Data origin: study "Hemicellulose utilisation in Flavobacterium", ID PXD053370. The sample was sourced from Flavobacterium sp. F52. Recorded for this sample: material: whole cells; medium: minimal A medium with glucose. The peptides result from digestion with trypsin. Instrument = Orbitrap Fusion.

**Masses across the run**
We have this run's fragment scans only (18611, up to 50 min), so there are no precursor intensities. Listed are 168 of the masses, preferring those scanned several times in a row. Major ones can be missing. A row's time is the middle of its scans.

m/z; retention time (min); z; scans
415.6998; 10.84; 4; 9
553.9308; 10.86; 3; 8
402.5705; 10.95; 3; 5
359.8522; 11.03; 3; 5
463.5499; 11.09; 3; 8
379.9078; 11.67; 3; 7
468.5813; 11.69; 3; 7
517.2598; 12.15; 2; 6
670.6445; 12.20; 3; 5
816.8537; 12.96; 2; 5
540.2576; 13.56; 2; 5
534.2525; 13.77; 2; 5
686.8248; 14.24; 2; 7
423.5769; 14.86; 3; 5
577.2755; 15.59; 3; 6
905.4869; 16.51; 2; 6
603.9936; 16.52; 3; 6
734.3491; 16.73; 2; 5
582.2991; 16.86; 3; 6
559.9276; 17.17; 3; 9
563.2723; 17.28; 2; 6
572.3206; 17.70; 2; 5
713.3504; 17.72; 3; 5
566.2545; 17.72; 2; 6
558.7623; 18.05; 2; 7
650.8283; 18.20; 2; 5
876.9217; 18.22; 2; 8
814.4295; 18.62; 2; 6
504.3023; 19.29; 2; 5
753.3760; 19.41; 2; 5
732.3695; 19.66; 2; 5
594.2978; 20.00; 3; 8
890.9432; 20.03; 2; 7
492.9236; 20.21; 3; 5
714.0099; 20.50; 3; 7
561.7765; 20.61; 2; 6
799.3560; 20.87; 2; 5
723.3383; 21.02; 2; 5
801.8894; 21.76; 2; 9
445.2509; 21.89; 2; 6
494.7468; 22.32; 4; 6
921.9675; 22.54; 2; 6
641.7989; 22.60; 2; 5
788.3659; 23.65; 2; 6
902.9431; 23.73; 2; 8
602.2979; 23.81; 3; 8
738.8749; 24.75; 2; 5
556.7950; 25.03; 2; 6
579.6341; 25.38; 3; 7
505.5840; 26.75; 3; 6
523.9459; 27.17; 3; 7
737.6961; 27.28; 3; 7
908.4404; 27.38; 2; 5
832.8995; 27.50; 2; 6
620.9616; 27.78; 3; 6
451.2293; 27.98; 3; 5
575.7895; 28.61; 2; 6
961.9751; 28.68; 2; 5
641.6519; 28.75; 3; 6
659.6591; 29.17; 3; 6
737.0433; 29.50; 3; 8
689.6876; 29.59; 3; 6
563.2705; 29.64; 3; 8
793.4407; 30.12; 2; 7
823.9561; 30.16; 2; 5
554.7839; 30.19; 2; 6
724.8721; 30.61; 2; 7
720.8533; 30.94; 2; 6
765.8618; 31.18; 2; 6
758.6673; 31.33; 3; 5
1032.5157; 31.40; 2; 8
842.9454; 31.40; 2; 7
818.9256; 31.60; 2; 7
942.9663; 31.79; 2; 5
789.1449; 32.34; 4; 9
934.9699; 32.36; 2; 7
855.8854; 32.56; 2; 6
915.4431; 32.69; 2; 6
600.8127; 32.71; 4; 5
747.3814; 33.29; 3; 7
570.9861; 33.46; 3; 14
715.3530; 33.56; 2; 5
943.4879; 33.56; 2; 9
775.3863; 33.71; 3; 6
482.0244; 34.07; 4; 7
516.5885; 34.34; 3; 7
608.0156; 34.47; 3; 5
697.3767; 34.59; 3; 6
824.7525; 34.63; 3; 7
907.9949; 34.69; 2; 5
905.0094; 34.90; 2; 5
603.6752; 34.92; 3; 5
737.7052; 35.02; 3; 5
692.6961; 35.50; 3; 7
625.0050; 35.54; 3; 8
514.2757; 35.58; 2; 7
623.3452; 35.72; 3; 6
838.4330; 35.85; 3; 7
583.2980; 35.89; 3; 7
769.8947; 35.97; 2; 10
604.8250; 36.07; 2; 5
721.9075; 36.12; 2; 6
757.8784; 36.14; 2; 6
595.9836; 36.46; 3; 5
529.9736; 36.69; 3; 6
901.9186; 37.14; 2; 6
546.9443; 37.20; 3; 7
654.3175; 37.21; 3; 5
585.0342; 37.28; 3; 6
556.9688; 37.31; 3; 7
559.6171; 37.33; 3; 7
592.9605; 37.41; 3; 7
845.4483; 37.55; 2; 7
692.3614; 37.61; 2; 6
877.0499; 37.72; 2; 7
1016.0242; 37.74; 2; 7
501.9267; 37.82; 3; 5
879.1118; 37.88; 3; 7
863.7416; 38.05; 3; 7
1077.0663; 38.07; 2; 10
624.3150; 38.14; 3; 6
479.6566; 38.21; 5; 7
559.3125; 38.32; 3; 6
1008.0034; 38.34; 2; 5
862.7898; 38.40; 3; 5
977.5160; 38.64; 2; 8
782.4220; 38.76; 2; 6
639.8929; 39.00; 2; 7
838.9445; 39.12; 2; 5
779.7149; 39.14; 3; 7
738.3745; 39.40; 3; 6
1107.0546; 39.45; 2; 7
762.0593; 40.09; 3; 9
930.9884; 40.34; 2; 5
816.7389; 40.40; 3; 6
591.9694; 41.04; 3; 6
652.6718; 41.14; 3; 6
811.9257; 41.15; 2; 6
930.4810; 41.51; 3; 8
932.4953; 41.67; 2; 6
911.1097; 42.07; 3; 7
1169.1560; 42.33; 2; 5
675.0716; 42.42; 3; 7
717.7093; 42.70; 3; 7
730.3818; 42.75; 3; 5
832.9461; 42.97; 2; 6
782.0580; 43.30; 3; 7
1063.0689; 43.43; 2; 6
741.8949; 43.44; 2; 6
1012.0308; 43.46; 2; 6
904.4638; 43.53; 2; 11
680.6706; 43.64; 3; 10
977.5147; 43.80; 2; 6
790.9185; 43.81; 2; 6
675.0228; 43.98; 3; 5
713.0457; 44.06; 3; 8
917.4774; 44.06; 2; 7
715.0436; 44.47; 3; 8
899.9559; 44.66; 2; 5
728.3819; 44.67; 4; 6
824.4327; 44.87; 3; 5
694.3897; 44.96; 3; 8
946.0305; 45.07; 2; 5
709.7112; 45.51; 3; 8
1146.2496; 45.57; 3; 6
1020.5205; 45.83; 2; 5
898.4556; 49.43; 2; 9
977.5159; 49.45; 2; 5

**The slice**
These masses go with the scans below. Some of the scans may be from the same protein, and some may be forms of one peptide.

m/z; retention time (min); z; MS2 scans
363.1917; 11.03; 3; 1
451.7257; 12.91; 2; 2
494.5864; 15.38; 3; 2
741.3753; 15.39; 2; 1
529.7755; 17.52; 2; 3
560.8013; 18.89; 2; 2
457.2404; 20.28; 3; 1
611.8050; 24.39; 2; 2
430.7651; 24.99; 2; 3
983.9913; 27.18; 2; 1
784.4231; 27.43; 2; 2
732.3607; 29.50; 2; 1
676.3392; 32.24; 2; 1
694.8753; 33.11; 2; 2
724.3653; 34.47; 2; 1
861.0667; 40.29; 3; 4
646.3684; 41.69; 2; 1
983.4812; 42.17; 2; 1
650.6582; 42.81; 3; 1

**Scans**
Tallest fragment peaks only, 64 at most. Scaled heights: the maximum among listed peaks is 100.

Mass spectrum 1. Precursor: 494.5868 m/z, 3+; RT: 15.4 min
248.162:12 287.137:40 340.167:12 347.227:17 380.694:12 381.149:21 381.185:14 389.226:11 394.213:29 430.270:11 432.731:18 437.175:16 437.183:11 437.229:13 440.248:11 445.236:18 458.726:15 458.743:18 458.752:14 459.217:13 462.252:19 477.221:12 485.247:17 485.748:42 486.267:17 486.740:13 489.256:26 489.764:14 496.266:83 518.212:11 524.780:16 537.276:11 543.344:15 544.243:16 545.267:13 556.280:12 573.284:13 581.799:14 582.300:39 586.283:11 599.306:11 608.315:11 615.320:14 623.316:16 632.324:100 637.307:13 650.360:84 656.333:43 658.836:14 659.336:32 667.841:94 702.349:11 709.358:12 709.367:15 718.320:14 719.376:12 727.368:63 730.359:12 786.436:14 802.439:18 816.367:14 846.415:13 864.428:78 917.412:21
Peaks accounted for: y2 +TK 248.162 | y3 +V 347.227 | y4 +D 462.252 | y5 +H 599.306 | y6 +G 656.333 | y7 +A 727.368 | y8 +H 864.428 | y9^2 +L 489.256 | y10^2 +A 524.780 | y11^2 +N 581.799 | y12^2 +T 632.324 | y13^2 +A 667.841 | y7-18 709.367 | y8-18 846.415 | y11-17^2 573.284 | y12-18^2 623.316 | y13-18^2 658.836 | y13-17^2 659.336 | int(AGHD) 381.149
Rank 1: FATNALHAGHDVTK
Confidence: 0.99

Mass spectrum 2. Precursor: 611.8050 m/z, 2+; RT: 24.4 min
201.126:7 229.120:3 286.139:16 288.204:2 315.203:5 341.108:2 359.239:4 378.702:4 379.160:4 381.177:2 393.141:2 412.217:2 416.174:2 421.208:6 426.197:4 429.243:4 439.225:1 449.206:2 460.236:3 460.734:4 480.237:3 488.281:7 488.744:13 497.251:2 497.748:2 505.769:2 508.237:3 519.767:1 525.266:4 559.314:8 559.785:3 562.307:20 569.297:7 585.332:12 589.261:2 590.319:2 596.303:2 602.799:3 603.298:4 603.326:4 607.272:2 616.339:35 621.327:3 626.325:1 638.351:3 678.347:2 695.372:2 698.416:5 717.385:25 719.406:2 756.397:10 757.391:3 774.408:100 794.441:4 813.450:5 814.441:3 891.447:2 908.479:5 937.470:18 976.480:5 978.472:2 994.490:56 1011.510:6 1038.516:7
Peaks accounted for: y2 +IR 288.204 | y3 +A 359.239 | y4 +E 488.281 | y5 +A 559.314 | y6 +G 616.339 | y7 +T 717.385 | y8 +G 774.408 | y9 +Y 937.470 | y10 +G 994.490 | y10^2 497.748 | b2 +DI 229.120 | b3 +G 286.139 | b4 +Y 449.206 | b6 +GT 607.272 | y8-18 756.397 | y8-17 757.391 | y8-18^2 378.702 | y9-18^2 460.236 | y10-18 976.480 | y10-18^2 488.744 | b6-18 589.261 | a2 201.126 | a4 421.208 | precursor-18^2 602.799 | precursor-17^2 603.298 | int(GYGT) 379.160 | y9-18^2 M+1 460.734
Rank 1: DIGYGTGAEAIR
Confidence: 0.98

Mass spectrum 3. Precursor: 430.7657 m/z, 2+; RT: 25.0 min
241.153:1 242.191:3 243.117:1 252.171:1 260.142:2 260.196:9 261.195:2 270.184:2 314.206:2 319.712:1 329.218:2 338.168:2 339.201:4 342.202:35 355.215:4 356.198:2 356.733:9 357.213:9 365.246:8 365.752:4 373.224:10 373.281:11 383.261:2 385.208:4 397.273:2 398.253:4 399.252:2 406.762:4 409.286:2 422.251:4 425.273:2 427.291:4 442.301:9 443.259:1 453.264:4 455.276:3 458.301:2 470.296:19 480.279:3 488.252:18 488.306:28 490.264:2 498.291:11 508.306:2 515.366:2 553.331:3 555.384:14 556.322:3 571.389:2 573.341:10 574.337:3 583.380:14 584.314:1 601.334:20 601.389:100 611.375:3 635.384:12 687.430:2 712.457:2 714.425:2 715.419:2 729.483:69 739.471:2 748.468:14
Peaks accounted for: y2 +IK 260.196 | y3 +I 373.281 | y4 +D 488.306 | y5 +L 601.389 | y6 +K 729.483 | y6^2 365.246 | b2 +MK 260.142 | b3 +L 373.224 | b4 +D 488.252 | b5 +I 601.334 | b6 +I 714.425 | y4-18 470.296 | y5-18 583.380 | y6-17 712.457 | y6-17^2 356.733 | b2-17 243.117 | b3-18 355.215 | b3-17 356.198 | b5-17 584.314 | a5 573.341 | precursor-17^2 422.251 | int(LDI) 342.202 | int(KLD) 357.213
Rank 1: MKLDIIK
Confidence: 0.98

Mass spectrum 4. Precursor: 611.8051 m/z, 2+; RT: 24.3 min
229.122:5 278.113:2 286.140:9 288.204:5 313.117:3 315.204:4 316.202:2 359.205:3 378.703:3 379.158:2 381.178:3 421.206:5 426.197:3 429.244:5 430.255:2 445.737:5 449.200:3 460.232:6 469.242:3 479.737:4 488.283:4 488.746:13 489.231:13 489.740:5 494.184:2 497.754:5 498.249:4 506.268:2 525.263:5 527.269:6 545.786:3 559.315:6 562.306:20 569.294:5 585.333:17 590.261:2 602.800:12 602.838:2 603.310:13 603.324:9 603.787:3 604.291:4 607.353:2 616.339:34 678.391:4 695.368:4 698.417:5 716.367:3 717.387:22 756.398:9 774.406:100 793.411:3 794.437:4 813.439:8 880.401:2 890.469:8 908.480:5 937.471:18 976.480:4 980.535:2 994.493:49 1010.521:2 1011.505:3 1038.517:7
The same precursor as scan 2 and at about the same time. Recurring here: scan 2's y4, y5, y6, y7, y8, y9, y10 and y10^2.
Peaks accounted for: y2 +IR 288.204 | y4 +EA 488.283 | y5 +A 559.315 | y6 +G 616.339 | y7 +T 717.387 | y7^2 359.205 | y8 +G 774.406 | y9 +Y 937.471 | y9^2 469.242 | y10 +G 994.493 | y10^2 497.754 | b2 +DI 229.122 | b3 +G 286.140 | b4 +Y 449.200 | y8-18 756.398 | y8-18^2 378.703 | y9-18^2 460.232 | y10-18 976.480 | y10-18^2 488.746 | y10-17^2 489.231 | y11-17^2 545.786 | a4 421.206 | precursor-18^2 602.800 | int(GYG) 278.113 | int(GYGT) 379.158
Rank 1: DIGYGTGAEAIR
Confidence: 0.98

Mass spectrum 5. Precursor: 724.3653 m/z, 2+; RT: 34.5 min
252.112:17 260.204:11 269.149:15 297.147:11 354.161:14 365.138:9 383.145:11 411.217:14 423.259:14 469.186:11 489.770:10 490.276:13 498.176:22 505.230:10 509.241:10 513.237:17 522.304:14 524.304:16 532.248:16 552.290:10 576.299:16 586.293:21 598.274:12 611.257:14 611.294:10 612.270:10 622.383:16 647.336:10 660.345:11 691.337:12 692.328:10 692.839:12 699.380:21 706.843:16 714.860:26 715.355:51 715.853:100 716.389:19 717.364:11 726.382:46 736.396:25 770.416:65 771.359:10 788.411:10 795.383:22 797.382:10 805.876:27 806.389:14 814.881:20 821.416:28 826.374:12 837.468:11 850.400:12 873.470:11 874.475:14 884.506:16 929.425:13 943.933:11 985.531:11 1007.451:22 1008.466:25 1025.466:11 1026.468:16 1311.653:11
Peaks accounted for: y3 +YLK 423.259 | y4 +T 524.304 | y7 +LAE 837.468 | b2 +HN 252.112 | b3 +M 383.145 | b4 +D 498.176 | b5 +I 611.257 | b7 +LA 795.383 | b9 +ET 1025.466 | b9^2 513.237 | b3-18 365.138 | b6-17^2 354.161 | b9-18 1007.451 | precursor-18^2 715.355 | precursor-17^2 715.853
Rank 1: HNMDILAETYLK
Confidence: 0.99
Looks chimeric with: KEEIFAQHGGATNTGSAEGQIALFTYR (4+, m/z 724.86): y4 586.293 | b5 647.336 | y5 699.380 | y6 770.416

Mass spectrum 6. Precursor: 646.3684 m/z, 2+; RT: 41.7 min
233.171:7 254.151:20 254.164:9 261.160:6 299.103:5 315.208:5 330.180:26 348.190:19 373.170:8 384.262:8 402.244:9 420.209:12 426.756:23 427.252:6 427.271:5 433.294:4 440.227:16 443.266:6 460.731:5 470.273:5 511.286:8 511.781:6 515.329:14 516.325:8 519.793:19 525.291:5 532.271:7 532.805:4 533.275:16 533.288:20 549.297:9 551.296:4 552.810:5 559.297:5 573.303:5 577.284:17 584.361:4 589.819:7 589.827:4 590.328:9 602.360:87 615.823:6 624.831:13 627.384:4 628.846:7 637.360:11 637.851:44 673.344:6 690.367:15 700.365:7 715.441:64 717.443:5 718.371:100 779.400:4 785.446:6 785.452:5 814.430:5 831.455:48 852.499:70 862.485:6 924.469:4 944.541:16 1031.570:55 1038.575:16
Peaks accounted for: y4 420.209 | y5 +I 533.288 | y7 +AN 718.371 | y8 +L 831.455 | y9 +L 944.541 | y10 +S 1031.570 | y11^2 +F 589.827 | b2 +LF 261.160 | b3 +S 348.190 | y7-18 700.365 | y8-17 814.430 | b3-18 330.180 | b4-18 443.266 | b6-18 627.384 | precursor-18^2 637.360 | precursor-17^2 637.851
Rank 1: LFSLLANIGDTK
Confidence: 0.99

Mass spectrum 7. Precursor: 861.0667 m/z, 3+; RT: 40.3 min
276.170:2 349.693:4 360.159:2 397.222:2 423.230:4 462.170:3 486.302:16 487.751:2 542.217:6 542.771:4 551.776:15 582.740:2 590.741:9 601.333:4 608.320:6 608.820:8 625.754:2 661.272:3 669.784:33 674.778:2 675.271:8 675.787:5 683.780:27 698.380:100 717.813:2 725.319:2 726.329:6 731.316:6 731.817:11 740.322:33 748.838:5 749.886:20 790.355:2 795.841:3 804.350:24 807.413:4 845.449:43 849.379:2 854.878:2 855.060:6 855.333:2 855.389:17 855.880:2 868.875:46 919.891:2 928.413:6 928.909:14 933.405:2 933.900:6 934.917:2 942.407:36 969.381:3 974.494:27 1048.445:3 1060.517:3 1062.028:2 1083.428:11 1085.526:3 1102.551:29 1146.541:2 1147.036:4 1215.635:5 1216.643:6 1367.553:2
Peaks accounted for: y2 +TR 276.170 | y4 +PI 486.302 | y5 +D 601.333 | y6 +P 698.380 | y6^2 349.693 | y7 +F 845.449 | y7^2 423.230 | y8 +E 974.494 | y8^2 487.751 | y9 +Q 1102.551 | y9^2 551.776 | y10 +L 1215.635 | y10^2 608.320 | y12^2 +PW 749.886 | y18^2 1060.517 | y20^2 +GD 1146.541 | b5 462.170 | b9 855.333 | b10 +N 969.381 | b11 +N 1083.428 | b11^2 542.217 | b12^2 +P 590.741 | b13^2 +W 683.780 | b14^2 +L 740.322 | b15^2 +Q 804.350 | b16^2 +E 868.875 | b17^2 +F 942.407 | b19^2 +PD 1048.445 | y9-17 1085.526 | y9-18^2 542.771 | b13-18^2 674.778 | b13-17^2 675.271 | b14-18^2 731.316 | b14-17^2 731.817 | b15-17^2 795.841 | b17-18^2 933.405 | b17-17^2 933.900 | precursor-18^3 855.060 | precursor-17^3 855.389 | int(PWL) 397.222 | y10^2 M+1 608.820 | y20^2 M+1 1147.036 | y10 M+1 1216.643
Rank 1: TGMGDGQHANNPWLQEFPDPITR
Confidence: 0.99

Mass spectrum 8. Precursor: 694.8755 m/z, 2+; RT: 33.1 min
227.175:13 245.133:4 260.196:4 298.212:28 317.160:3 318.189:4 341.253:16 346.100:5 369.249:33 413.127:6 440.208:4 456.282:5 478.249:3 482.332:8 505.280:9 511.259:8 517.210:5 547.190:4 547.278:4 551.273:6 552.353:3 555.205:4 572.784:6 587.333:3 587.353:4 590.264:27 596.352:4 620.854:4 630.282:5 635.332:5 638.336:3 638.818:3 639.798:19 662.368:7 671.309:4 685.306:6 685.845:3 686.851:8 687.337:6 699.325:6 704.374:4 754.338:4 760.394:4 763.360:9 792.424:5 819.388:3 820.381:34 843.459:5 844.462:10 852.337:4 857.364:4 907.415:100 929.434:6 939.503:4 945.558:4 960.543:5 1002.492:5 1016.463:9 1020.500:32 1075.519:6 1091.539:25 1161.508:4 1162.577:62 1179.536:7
Peaks accounted for: y2 +IK 260.196 | y4 +NM 505.280 | y6 +EE 763.360 | y7 +G 820.381 | y8 +S 907.415 | y9 +L 1020.500 | y10 +A 1091.539 | y11 +A 1162.577 | y12^2 +I 638.336 | b2 +II 227.175 | b3 +A 298.212 | b4 +A 369.249 | b5 +L 482.332 | y9-18 1002.492 | y11-18^2 572.784 | a4 341.253 | int(MI) 245.133
Rank 1: IIAALSGEENMIK
Confidence: 0.99

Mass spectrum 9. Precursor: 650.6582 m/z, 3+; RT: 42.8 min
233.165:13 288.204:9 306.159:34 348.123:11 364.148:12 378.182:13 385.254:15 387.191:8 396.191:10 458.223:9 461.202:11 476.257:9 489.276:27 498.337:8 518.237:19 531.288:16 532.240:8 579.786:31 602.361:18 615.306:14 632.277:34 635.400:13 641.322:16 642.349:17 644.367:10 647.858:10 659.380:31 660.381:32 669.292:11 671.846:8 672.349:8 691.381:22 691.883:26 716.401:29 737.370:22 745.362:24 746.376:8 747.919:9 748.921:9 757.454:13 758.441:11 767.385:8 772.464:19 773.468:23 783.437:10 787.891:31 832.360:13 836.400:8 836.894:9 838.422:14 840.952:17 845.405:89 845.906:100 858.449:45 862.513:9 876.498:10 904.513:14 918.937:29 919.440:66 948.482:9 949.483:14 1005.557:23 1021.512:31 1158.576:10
Peaks accounted for: y2 +MR 306.159 | y4 +PD 518.237 | y5 +N 632.277 | y6 +I 745.362 | y7 +L 858.449 | y8 +Y 1021.512 | y9 +H 1158.576 | y9^2 579.786 | y10^2 +A 615.306 | y11^2 +I 671.846 | y12^2 +M 737.370 | y13^2 +T 787.891 | y14^2 +D 845.405 | y15^2 +F 918.937 | y14-18^2 836.400 | y14-17^2 836.894 | a2 233.165 | int(DTM) 348.123 | int(FDT) 364.148 | int(DTMI) 461.202 | y11^2 M+1 672.349 | y14^2 M+1 845.906
Rank 1: LFDTMIAHYLINPDMR
Confidence: 0.99

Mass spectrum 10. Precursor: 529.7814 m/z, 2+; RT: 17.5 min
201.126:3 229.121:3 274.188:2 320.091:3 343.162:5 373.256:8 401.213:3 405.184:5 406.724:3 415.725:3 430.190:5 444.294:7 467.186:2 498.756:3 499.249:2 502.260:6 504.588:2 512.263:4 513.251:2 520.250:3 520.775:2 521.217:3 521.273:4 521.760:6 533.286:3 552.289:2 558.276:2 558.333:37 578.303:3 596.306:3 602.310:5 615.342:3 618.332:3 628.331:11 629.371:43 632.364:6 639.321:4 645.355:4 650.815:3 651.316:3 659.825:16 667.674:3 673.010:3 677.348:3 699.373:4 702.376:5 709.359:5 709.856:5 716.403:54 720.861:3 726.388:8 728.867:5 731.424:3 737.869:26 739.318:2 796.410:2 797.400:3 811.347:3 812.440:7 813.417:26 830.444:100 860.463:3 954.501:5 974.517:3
Peaks accounted for: y2 +VR 274.188 | y3 +V 373.256 | y4 +A 444.294 | y5 +N 558.333 | y6 +A 629.371 | y7 +S 716.403 | y8 +N 830.444 | y8^2 415.725 | b2 +DI 229.121 | b3 +N 343.162 | b4 +S 430.190 | y7-17 699.373 | y8-18 812.440 | y8-17 813.417 | y8-18^2 406.724 | a2 201.126 | precursor-18^2 520.775 | precursor-17^2 521.273
Rank 1: DINSANAVVR
Confidence: 0.99

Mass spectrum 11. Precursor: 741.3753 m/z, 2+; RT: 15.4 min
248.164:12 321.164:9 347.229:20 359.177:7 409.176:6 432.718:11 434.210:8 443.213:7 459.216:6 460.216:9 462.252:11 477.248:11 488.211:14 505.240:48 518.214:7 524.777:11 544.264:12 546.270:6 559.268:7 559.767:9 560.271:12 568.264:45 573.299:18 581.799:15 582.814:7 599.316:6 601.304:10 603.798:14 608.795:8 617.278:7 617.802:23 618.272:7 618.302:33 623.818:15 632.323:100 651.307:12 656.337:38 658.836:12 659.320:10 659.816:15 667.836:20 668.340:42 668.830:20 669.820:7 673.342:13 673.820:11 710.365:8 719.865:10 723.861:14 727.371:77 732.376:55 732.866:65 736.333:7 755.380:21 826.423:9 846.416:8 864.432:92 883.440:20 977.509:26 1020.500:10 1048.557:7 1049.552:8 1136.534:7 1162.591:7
The same neutral mass as scan 1, in a different charge state and at about the same time. The peaks in common include that scan's y5, y6, y7, y8, y10^2, y11^2, y12^2 and y13^2.
Peaks accounted for: y2 +TK 248.164 | y3 +V 347.229 | y4 +D 462.252 | y5 +H 599.316 | y6 +G 656.337 | y7 +A 727.371 | y8 +H 864.432 | y8^2 432.718 | y9 +L 977.509 | y10 +A 1048.557 | y10^2 524.777 | y11 +N 1162.591 | y11^2 581.799 | y12^2 +T 632.323 | y13^2 +A 667.836 | b4 434.210 | b5 +A 505.240 | b7 +LH 755.380 | b8 +A 826.423 | b9 +G 883.440 | b10 +H 1020.500 | b11^2 +D 568.264 | b12^2 +V 617.802 | y8-18 846.416 | y11-17^2 573.299 | y12-17^2 623.818 | y13-18^2 658.836 | b5-17 488.211 | b6-17 601.304 | b11-18^2 559.268 | b12-18^2 608.795 | b13-18^2 659.320 | b13-17^2 659.816 | a5 477.248 | precursor-18^2 732.376 | precursor-17^2 732.866 | b11-18^2 M+1 559.767 | b11-18^2 M+2 560.271 | b12^2 M+1 618.302 | y10 M+1 1049.552
Rank 1: FATNALHAGHDVTK
Confidence: 0.99

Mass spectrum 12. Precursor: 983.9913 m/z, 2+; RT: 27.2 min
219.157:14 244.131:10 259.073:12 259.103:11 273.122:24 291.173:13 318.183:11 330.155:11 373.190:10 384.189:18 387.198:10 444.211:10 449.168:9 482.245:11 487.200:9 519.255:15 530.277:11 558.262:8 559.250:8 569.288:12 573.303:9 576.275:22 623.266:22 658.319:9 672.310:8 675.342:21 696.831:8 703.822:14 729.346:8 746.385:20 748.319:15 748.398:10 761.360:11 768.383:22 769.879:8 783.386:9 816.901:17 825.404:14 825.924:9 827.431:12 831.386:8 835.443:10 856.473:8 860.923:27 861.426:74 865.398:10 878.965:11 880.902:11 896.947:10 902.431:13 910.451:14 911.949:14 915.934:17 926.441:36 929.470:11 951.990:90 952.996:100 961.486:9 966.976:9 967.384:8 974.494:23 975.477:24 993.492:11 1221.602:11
Peaks accounted for: y5 623.266 | y7 +LE 865.398 | y8 +K 993.492 | y10 +EV 1221.602 | y14^2 768.383 | y15^2 +N 825.404 | y16^2 +A 860.923 | y17^2 +V 910.451 | b3 +FVA 318.183 | b5 +NS 519.255 | b6 +G 576.275 | b7 +V 675.342 | b8 +A 746.385 | b10 +EV 974.494 | y15-17^2 816.901 | b6-18 558.262 | b6-17 559.250 | b7-17 658.319 | b8-17 729.346 | b17-17^2 902.431 | precursor-64^2 951.990 | precursor-17^2 975.477 | int(SGV) 244.131 | int(NSG) 259.103
Rank 1: FVANSGVAEVKLEM[Oxidation]DDVK
Confidence: 0.99

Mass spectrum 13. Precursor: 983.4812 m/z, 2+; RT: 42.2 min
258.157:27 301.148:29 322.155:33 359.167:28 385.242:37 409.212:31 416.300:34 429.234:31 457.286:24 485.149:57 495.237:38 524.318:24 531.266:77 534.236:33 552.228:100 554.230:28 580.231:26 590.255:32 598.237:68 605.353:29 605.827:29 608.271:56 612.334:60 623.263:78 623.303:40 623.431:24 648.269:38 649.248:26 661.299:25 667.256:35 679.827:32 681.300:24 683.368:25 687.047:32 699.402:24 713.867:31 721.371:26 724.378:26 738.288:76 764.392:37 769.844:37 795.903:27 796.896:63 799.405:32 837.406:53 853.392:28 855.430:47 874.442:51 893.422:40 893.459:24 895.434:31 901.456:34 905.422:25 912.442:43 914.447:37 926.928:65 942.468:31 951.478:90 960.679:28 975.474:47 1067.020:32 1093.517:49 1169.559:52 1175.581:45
Relative to scan 9, the neutral mass is about 16.00 Da heavier. Moved by the same mass, divided by the ion's charge: that scan's y2 to 322.155, y4 to 534.236, y5 to 648.269, y7 to 874.442, y10^2 to 623.303.
Peaks accounted for: y2 +M[Oxidation]R 322.155 | y4 +PD 534.236 | y5 +N 648.269 | y7 +LI 874.442 | y10^2 +AHY 623.303 | y13^2 +TMI 795.903 | y14^2 +D 853.392 | y15^2 +F 926.928 | b5 608.271 | b6 +I 721.371 | y2-64 258.157 | b5-18 590.255 | precursor-64^2 951.478
Rank 1: LFDTMIAHYLINPDM[Oxidation]R
Confidence: 0.99

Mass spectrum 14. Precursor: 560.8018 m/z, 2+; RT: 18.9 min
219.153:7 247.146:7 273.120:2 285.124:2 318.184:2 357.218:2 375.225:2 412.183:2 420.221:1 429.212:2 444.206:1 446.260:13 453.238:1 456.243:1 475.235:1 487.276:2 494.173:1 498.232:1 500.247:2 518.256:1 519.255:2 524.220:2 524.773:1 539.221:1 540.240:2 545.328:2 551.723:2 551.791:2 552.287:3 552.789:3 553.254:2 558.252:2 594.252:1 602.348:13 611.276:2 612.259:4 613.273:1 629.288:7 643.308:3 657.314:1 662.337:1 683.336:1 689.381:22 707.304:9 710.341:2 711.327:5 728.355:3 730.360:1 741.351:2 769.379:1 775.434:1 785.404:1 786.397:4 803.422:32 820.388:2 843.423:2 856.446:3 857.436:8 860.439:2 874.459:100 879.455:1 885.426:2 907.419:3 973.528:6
Against scan 12, the neutral mass is about 846.38 Da lighter. Shared peaks include scan 12's b3 and b5. Moved by the same mass: scan 12's y10 to 375.225 (y3 here).
Peaks accounted for: y3 +EVK 375.225 | y4 +A 446.260 | y5 +V 545.328 | y6 +G 602.348 | y7 +S 689.381 | y8 +N 803.422 | y9 +A 874.459 | y10 +V 973.528 | y10^2 487.276 | b2 +FV 247.146 | b3 +A 318.184 | b5 +NS 519.255 | y3-18 357.218 | y8-18 785.404 | y8-17 786.397 | y9-18 856.446 | y9-17 857.436 | a2 219.153 | precursor-18^2 551.791 | precursor-17^2 552.287 | int(ANS) 273.120 | precursor-17^2 M+1 552.789
Rank 1: FVANSGVAEVK
Confidence: 0.99

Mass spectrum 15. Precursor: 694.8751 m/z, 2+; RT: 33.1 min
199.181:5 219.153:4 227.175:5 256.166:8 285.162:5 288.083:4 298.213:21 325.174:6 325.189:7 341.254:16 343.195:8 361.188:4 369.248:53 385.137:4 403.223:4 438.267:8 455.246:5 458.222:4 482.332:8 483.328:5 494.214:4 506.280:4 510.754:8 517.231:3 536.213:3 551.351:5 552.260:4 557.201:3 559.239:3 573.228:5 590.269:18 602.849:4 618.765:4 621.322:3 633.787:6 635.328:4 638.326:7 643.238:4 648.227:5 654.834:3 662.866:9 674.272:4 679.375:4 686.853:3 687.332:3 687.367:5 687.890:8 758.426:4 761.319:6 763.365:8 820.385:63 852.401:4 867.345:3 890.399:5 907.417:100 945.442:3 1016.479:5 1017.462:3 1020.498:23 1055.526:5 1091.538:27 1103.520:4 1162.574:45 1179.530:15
Same precursor as scan 8 and at about the same time. Shared peaks include scan 8's b5, y6, y7, y8, y9, y10, y11 and y12^2.
Peaks accounted for: y6 763.365 | y7 +G 820.385 | y8 +S 907.417 | y9 +L 1020.498 | y9^2 510.754 | y10 +A 1091.538 | y11 +A 1162.574 | y12^2 +I 638.326 | b2 +II 227.175 | b3 +A 298.213 | b4 +A 369.248 | b5 +L 482.332 | b6-18 551.351 | a2 199.181 | a4 341.254 | int(IAA) 256.166 | int(AALS) 343.195
Rank 1: IIAALSGEENMIK
Confidence: 0.99

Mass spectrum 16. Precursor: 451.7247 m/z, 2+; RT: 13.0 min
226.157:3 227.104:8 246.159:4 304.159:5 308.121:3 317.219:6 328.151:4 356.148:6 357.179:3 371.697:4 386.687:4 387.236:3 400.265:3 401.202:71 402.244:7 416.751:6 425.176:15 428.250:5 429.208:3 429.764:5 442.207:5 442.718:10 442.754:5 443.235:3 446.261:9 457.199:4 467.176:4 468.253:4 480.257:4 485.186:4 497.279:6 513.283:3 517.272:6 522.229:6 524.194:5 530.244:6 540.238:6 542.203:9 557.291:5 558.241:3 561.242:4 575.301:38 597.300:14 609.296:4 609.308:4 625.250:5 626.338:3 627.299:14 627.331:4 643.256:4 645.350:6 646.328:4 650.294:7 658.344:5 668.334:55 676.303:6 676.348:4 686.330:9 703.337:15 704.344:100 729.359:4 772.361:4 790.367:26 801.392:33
Peaks accounted for: y3 +GLK 317.219 | y4 +E 446.261 | y5 +E 575.301 | y6 +E 704.344 | y7 +P 801.392 | y7^2 401.202 | b3 +TPE 328.151 | b4 +E 457.199 | b6 +EG 643.256 | y4-18 428.250 | y5-18 557.291 | y6-18 686.330 | b6-18 625.250 | precursor-18^2 442.718 | int(PE) 227.104 | int(PEE) 356.148 | int(PEEE) 485.186
Rank 1: TPEEEGLK
Confidence: 0.99

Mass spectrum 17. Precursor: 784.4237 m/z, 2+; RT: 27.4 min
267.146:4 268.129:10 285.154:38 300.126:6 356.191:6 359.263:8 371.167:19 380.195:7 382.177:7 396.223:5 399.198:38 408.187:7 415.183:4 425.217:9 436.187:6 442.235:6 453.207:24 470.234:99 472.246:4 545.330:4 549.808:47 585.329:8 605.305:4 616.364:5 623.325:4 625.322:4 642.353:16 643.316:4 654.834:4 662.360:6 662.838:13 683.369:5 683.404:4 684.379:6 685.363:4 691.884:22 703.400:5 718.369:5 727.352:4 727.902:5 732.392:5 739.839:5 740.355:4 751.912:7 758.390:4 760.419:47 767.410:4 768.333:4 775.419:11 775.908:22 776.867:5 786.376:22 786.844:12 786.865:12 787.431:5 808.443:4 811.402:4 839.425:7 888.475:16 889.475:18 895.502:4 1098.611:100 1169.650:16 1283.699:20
Peaks accounted for: y3 +VIK 359.263 | y5 +AD 545.330 | y6 +A 616.364 | y7 +S 703.400 | y8 +G 760.419 | y9 +Q 888.475 | y11 +PI 1098.611 | y11^2 549.808 | y12 +A 1169.650 | y12^2 585.329 | y13 +N 1283.699 | y13^2 642.353 | y14^2 +V 691.884 | b3 +NAV 285.154 | b4 +N 399.198 | b5 +A 470.234 | y14-17^2 683.369 | b3-18 267.146 | b3-17 268.129 | b4-17 382.177 | b5-17 453.207 | b7-18 662.360 | precursor-18^2 775.419 | precursor-17^2 775.908 | int(AVNA) 356.191 | int(NAPI) 396.223 | y9 M+1 889.475
Rank 1: NAVNAPIQGSAADVIK
Confidence: 0.99

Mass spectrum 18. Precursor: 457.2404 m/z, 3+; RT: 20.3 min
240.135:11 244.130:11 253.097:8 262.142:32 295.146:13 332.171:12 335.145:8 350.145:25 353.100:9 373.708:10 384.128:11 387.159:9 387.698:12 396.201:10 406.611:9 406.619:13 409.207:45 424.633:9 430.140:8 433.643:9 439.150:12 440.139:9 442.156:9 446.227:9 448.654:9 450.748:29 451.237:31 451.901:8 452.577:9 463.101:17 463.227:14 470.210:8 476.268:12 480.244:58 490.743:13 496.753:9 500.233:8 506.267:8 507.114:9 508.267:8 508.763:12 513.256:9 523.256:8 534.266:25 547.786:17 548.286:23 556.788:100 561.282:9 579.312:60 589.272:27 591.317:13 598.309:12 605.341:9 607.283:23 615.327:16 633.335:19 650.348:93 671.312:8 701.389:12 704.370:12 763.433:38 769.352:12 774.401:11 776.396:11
Peaks accounted for: y2 +DK 262.142 | y3 +F 409.207 | y4 +A 480.244 | y5 +V 579.312 | y6 +A 650.348 | y7 +L 763.433 | y8^2 +H 450.748 | y9^2 +D 508.267 | y10^2 +P 556.788 | b5 607.283 | b7^2 +LA 396.201 | y2-18 244.130 | y7-17^2 373.708 | y10-18^2 547.786 | b2-18 240.135 | b5-18 589.272 | precursor-18^3 451.237 | int(PDH) 350.145 | int(PDHL) 463.227 | int(PDHLA) 534.266 | int(PDHLAV) 633.335
Rank 1: EKPDHLAVAFDK
Confidence: 0.99

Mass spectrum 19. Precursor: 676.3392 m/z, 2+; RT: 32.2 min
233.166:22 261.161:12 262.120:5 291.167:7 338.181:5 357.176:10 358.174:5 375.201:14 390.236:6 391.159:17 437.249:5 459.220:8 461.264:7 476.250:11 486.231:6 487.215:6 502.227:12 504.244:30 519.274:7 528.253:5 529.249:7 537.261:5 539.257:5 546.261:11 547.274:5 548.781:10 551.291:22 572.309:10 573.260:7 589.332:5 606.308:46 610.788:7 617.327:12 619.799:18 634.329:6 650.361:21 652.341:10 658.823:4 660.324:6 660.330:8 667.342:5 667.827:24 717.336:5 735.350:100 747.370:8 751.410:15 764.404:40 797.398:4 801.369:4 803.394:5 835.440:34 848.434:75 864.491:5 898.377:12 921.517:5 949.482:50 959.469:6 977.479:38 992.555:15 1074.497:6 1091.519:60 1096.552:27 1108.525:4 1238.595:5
Peaks accounted for: y3 +SGK 291.167 | y4 +V 390.236 | y5 +E 519.274 | y6 +S 606.308 | y7 +E 735.350 | y8 +I 848.434 | y9 +E 977.479 | y10 +N 1091.519 | y10^2 546.261 | y11 +F 1238.595 | y11^2 619.799 | b2 +LF 261.161 | b3 +N 375.201 | b4 +E 504.244 | b5 +I 617.327 | y7-18 717.336 | y9-18 959.469 | y10-17 1074.497 | y10-18^2 537.261 | y11-18^2 610.788 | b3-17 358.174 | b4-18 486.231 | b4-17 487.215 | a2 233.166 | a4 476.250 | a5 589.332 | precursor-18^2 667.342 | precursor-17^2 667.827 | int(FN) 262.120 | int(NEI) 357.176 | int(FNE) 391.159
Rank 1: LFNEIESEVSGK
Confidence: 0.99

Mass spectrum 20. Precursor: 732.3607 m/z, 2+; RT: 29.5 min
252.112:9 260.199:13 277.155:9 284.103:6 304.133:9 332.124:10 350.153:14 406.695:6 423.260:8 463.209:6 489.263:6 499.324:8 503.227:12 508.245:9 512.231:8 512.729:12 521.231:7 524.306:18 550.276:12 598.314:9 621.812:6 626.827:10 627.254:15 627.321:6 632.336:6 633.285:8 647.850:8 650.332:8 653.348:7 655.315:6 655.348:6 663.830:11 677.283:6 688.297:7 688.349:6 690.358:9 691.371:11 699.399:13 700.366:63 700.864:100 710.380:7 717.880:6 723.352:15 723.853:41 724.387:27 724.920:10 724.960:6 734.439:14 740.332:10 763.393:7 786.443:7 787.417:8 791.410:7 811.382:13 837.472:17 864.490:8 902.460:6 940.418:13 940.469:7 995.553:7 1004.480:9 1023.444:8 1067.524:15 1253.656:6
Against scan 5, the neutral mass is about 15.99 Da heavier. Recurring here: scan 5's b2, y3, y4 and y7. Shifted by that mass, divided by the ion's charge: scan 5's b5 to 627.254, b7 to 811.382, b9^2 to 521.231.
Peaks accounted for: y2 +LK 260.199 | y3 +Y 423.260 | y4 +T 524.306 | y5 +E 653.348 | y6 +A 724.387 | y7 +L 837.472 | y11^2 663.830 | b2 +HN 252.112 | b5 +M[Oxidation]DI 627.254 | b6 +L 740.332 | b7 +A 811.382 | b8 +E 940.418 | b9^2 +T 521.231 | y11-17^2 655.315 | b9-18 1023.444 | b9-18^2 512.231 | b9-17^2 512.729 | precursor-64^2 700.366 | precursor-18^2 723.352 | precursor-17^2 723.853 | precursor-64^2 M+1 700.864
Rank 1: HNM[Oxidation]DILAETYLK
Confidence: 0.99

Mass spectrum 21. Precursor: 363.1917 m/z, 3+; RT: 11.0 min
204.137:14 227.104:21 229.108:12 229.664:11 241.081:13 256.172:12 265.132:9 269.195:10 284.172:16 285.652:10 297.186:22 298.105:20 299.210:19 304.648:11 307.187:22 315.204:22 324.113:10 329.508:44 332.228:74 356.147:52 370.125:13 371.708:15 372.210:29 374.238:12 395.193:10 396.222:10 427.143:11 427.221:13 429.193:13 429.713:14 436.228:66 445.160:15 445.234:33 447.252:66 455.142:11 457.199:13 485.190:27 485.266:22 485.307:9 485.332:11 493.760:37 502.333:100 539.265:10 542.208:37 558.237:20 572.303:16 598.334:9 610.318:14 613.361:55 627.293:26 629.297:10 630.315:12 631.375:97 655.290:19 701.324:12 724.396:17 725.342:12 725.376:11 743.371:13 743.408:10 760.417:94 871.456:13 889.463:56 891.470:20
Compared with scan 16, this peptide measures about 185.12 Da heavier. Shifted by that mass, divided by the ion's charge: that scan's y3 to 502.333 (y5 here), y4 to 631.375 (y6 here), y5 to 760.417 (y7 here), y6 to 889.463 (y8 here), y7^2 to 493.760 (y9^2 here).
Peaks accounted for: y2 +GK 204.137 | y3 +K 332.228 | y5 +GL 502.333 | y6 +E 631.375 | y7 +E 760.417 | y8 +E 889.463 | y8^2 445.234 | y9^2 +P 493.760 | y9^3 329.508 | y3-17 315.204 | y5-17 485.307 | y6-18 613.361 | y6-18^2 307.187 | y7-18^2 371.708 | y8-18 871.456 | y8-18^2 436.228 | int(PE) 227.104 | int(GLK) 299.210 | int(PEE) 356.147 | int(EEGL) 429.193 | int(PEEE) 485.190 | int(PEEEG) 542.208 | int(PEEEGL) 655.290
Rank 1: TPEEEGLKGK
Confidence: 0.99

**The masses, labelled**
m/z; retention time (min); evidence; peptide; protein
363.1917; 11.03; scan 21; TPEEEGLKGK; Protein TonB (A0ABY0M3P1)
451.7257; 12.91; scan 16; TPEEEGLK; Protein TonB (A0ABY0M3P1)
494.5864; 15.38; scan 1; FATNALHAGHDVTK; O-acetylhomoserine/O-acetylserine sulfhydrylase (A0A444W3F8)
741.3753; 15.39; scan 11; FATNALHAGHDVTK; O-acetylhomoserine/O-acetylserine sulfhydrylase (A0A444W3F8)
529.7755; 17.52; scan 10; DINSANAVVR; polA
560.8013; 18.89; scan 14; FVANSGVAEVK; Biotin carboxyl carrier protein of acetyl-CoA carboxylase (A0A444W0B6)
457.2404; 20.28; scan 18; EKPDHLAVAFDK; polA
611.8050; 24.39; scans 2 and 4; DIGYGTGAEAIR; Protein TonB (A0ABY0M3P1)
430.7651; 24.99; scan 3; MKLDIIK; Protein TonB (A0ABY0M3P1)
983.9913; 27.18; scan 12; FVANSGVAEVKLEM[Oxidation]DDVK; Biotin carboxyl carrier protein of acetyl-CoA carboxylase (A0A444W0B6)
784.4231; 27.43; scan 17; NAVNAPIQGSAADVIK; polA
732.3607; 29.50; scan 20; HNM[Oxidation]DILAETYLK; polA
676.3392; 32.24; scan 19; LFNEIESEVSGK; Biotin carboxyl carrier protein of acetyl-CoA carboxylase (A0A444W0B6)
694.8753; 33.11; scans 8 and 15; IIAALSGEENMIK; polA
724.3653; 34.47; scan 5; HNMDILAETYLK; polA
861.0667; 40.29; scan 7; TGMGDGQHANNPWLQEFPDPITR; -
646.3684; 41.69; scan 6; LFSLLANIGDTK; O-acetylhomoserine/O-acetylserine sulfhydrylase (A0A444W3F8)
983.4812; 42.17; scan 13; LFDTMIAHYLINPDM[Oxidation]R; polA
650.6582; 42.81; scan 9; LFDTMIAHYLINPDMR; polA

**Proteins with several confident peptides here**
- Scans 1, 6 and 11: 2 peptides of O-acetylhomoserine/O-acetylserine sulfhydrylase (NU08_1089, A0A444W3F8, Flavobacterium anhuiense). These scans cover residues 6-19 and 361-372 of its 434 residues.
- Scans 2, 3, 4, 16 and 21: 4 peptides of Protein TonB (SAMN02927916_4369, A0ABY0M3P1, Flavobacterium anhuiense). These scans cover residues 1-7, 194-203 and 224-235 of its 267 residues.
- Scans 5, 8, 9, 10, 13, 15, 17, 18 and 20: 6 peptides of DNA polymerase I (polA, A0AAC9CZX7, Flavobacterium anhuiense). These scans cover residues 53-64, 454-481, 730-742, 844-853 and 859-874 of its 945 residues.
- Scans 12, 14 and 19: 3 peptides of Biotin carboxyl carrier protein of acetyl-CoA carboxylase (NU08_1643, A0A444W0B6, Flavobacterium anhuiense). These scans cover residues 12-29 and 126-137 of its 161 residues.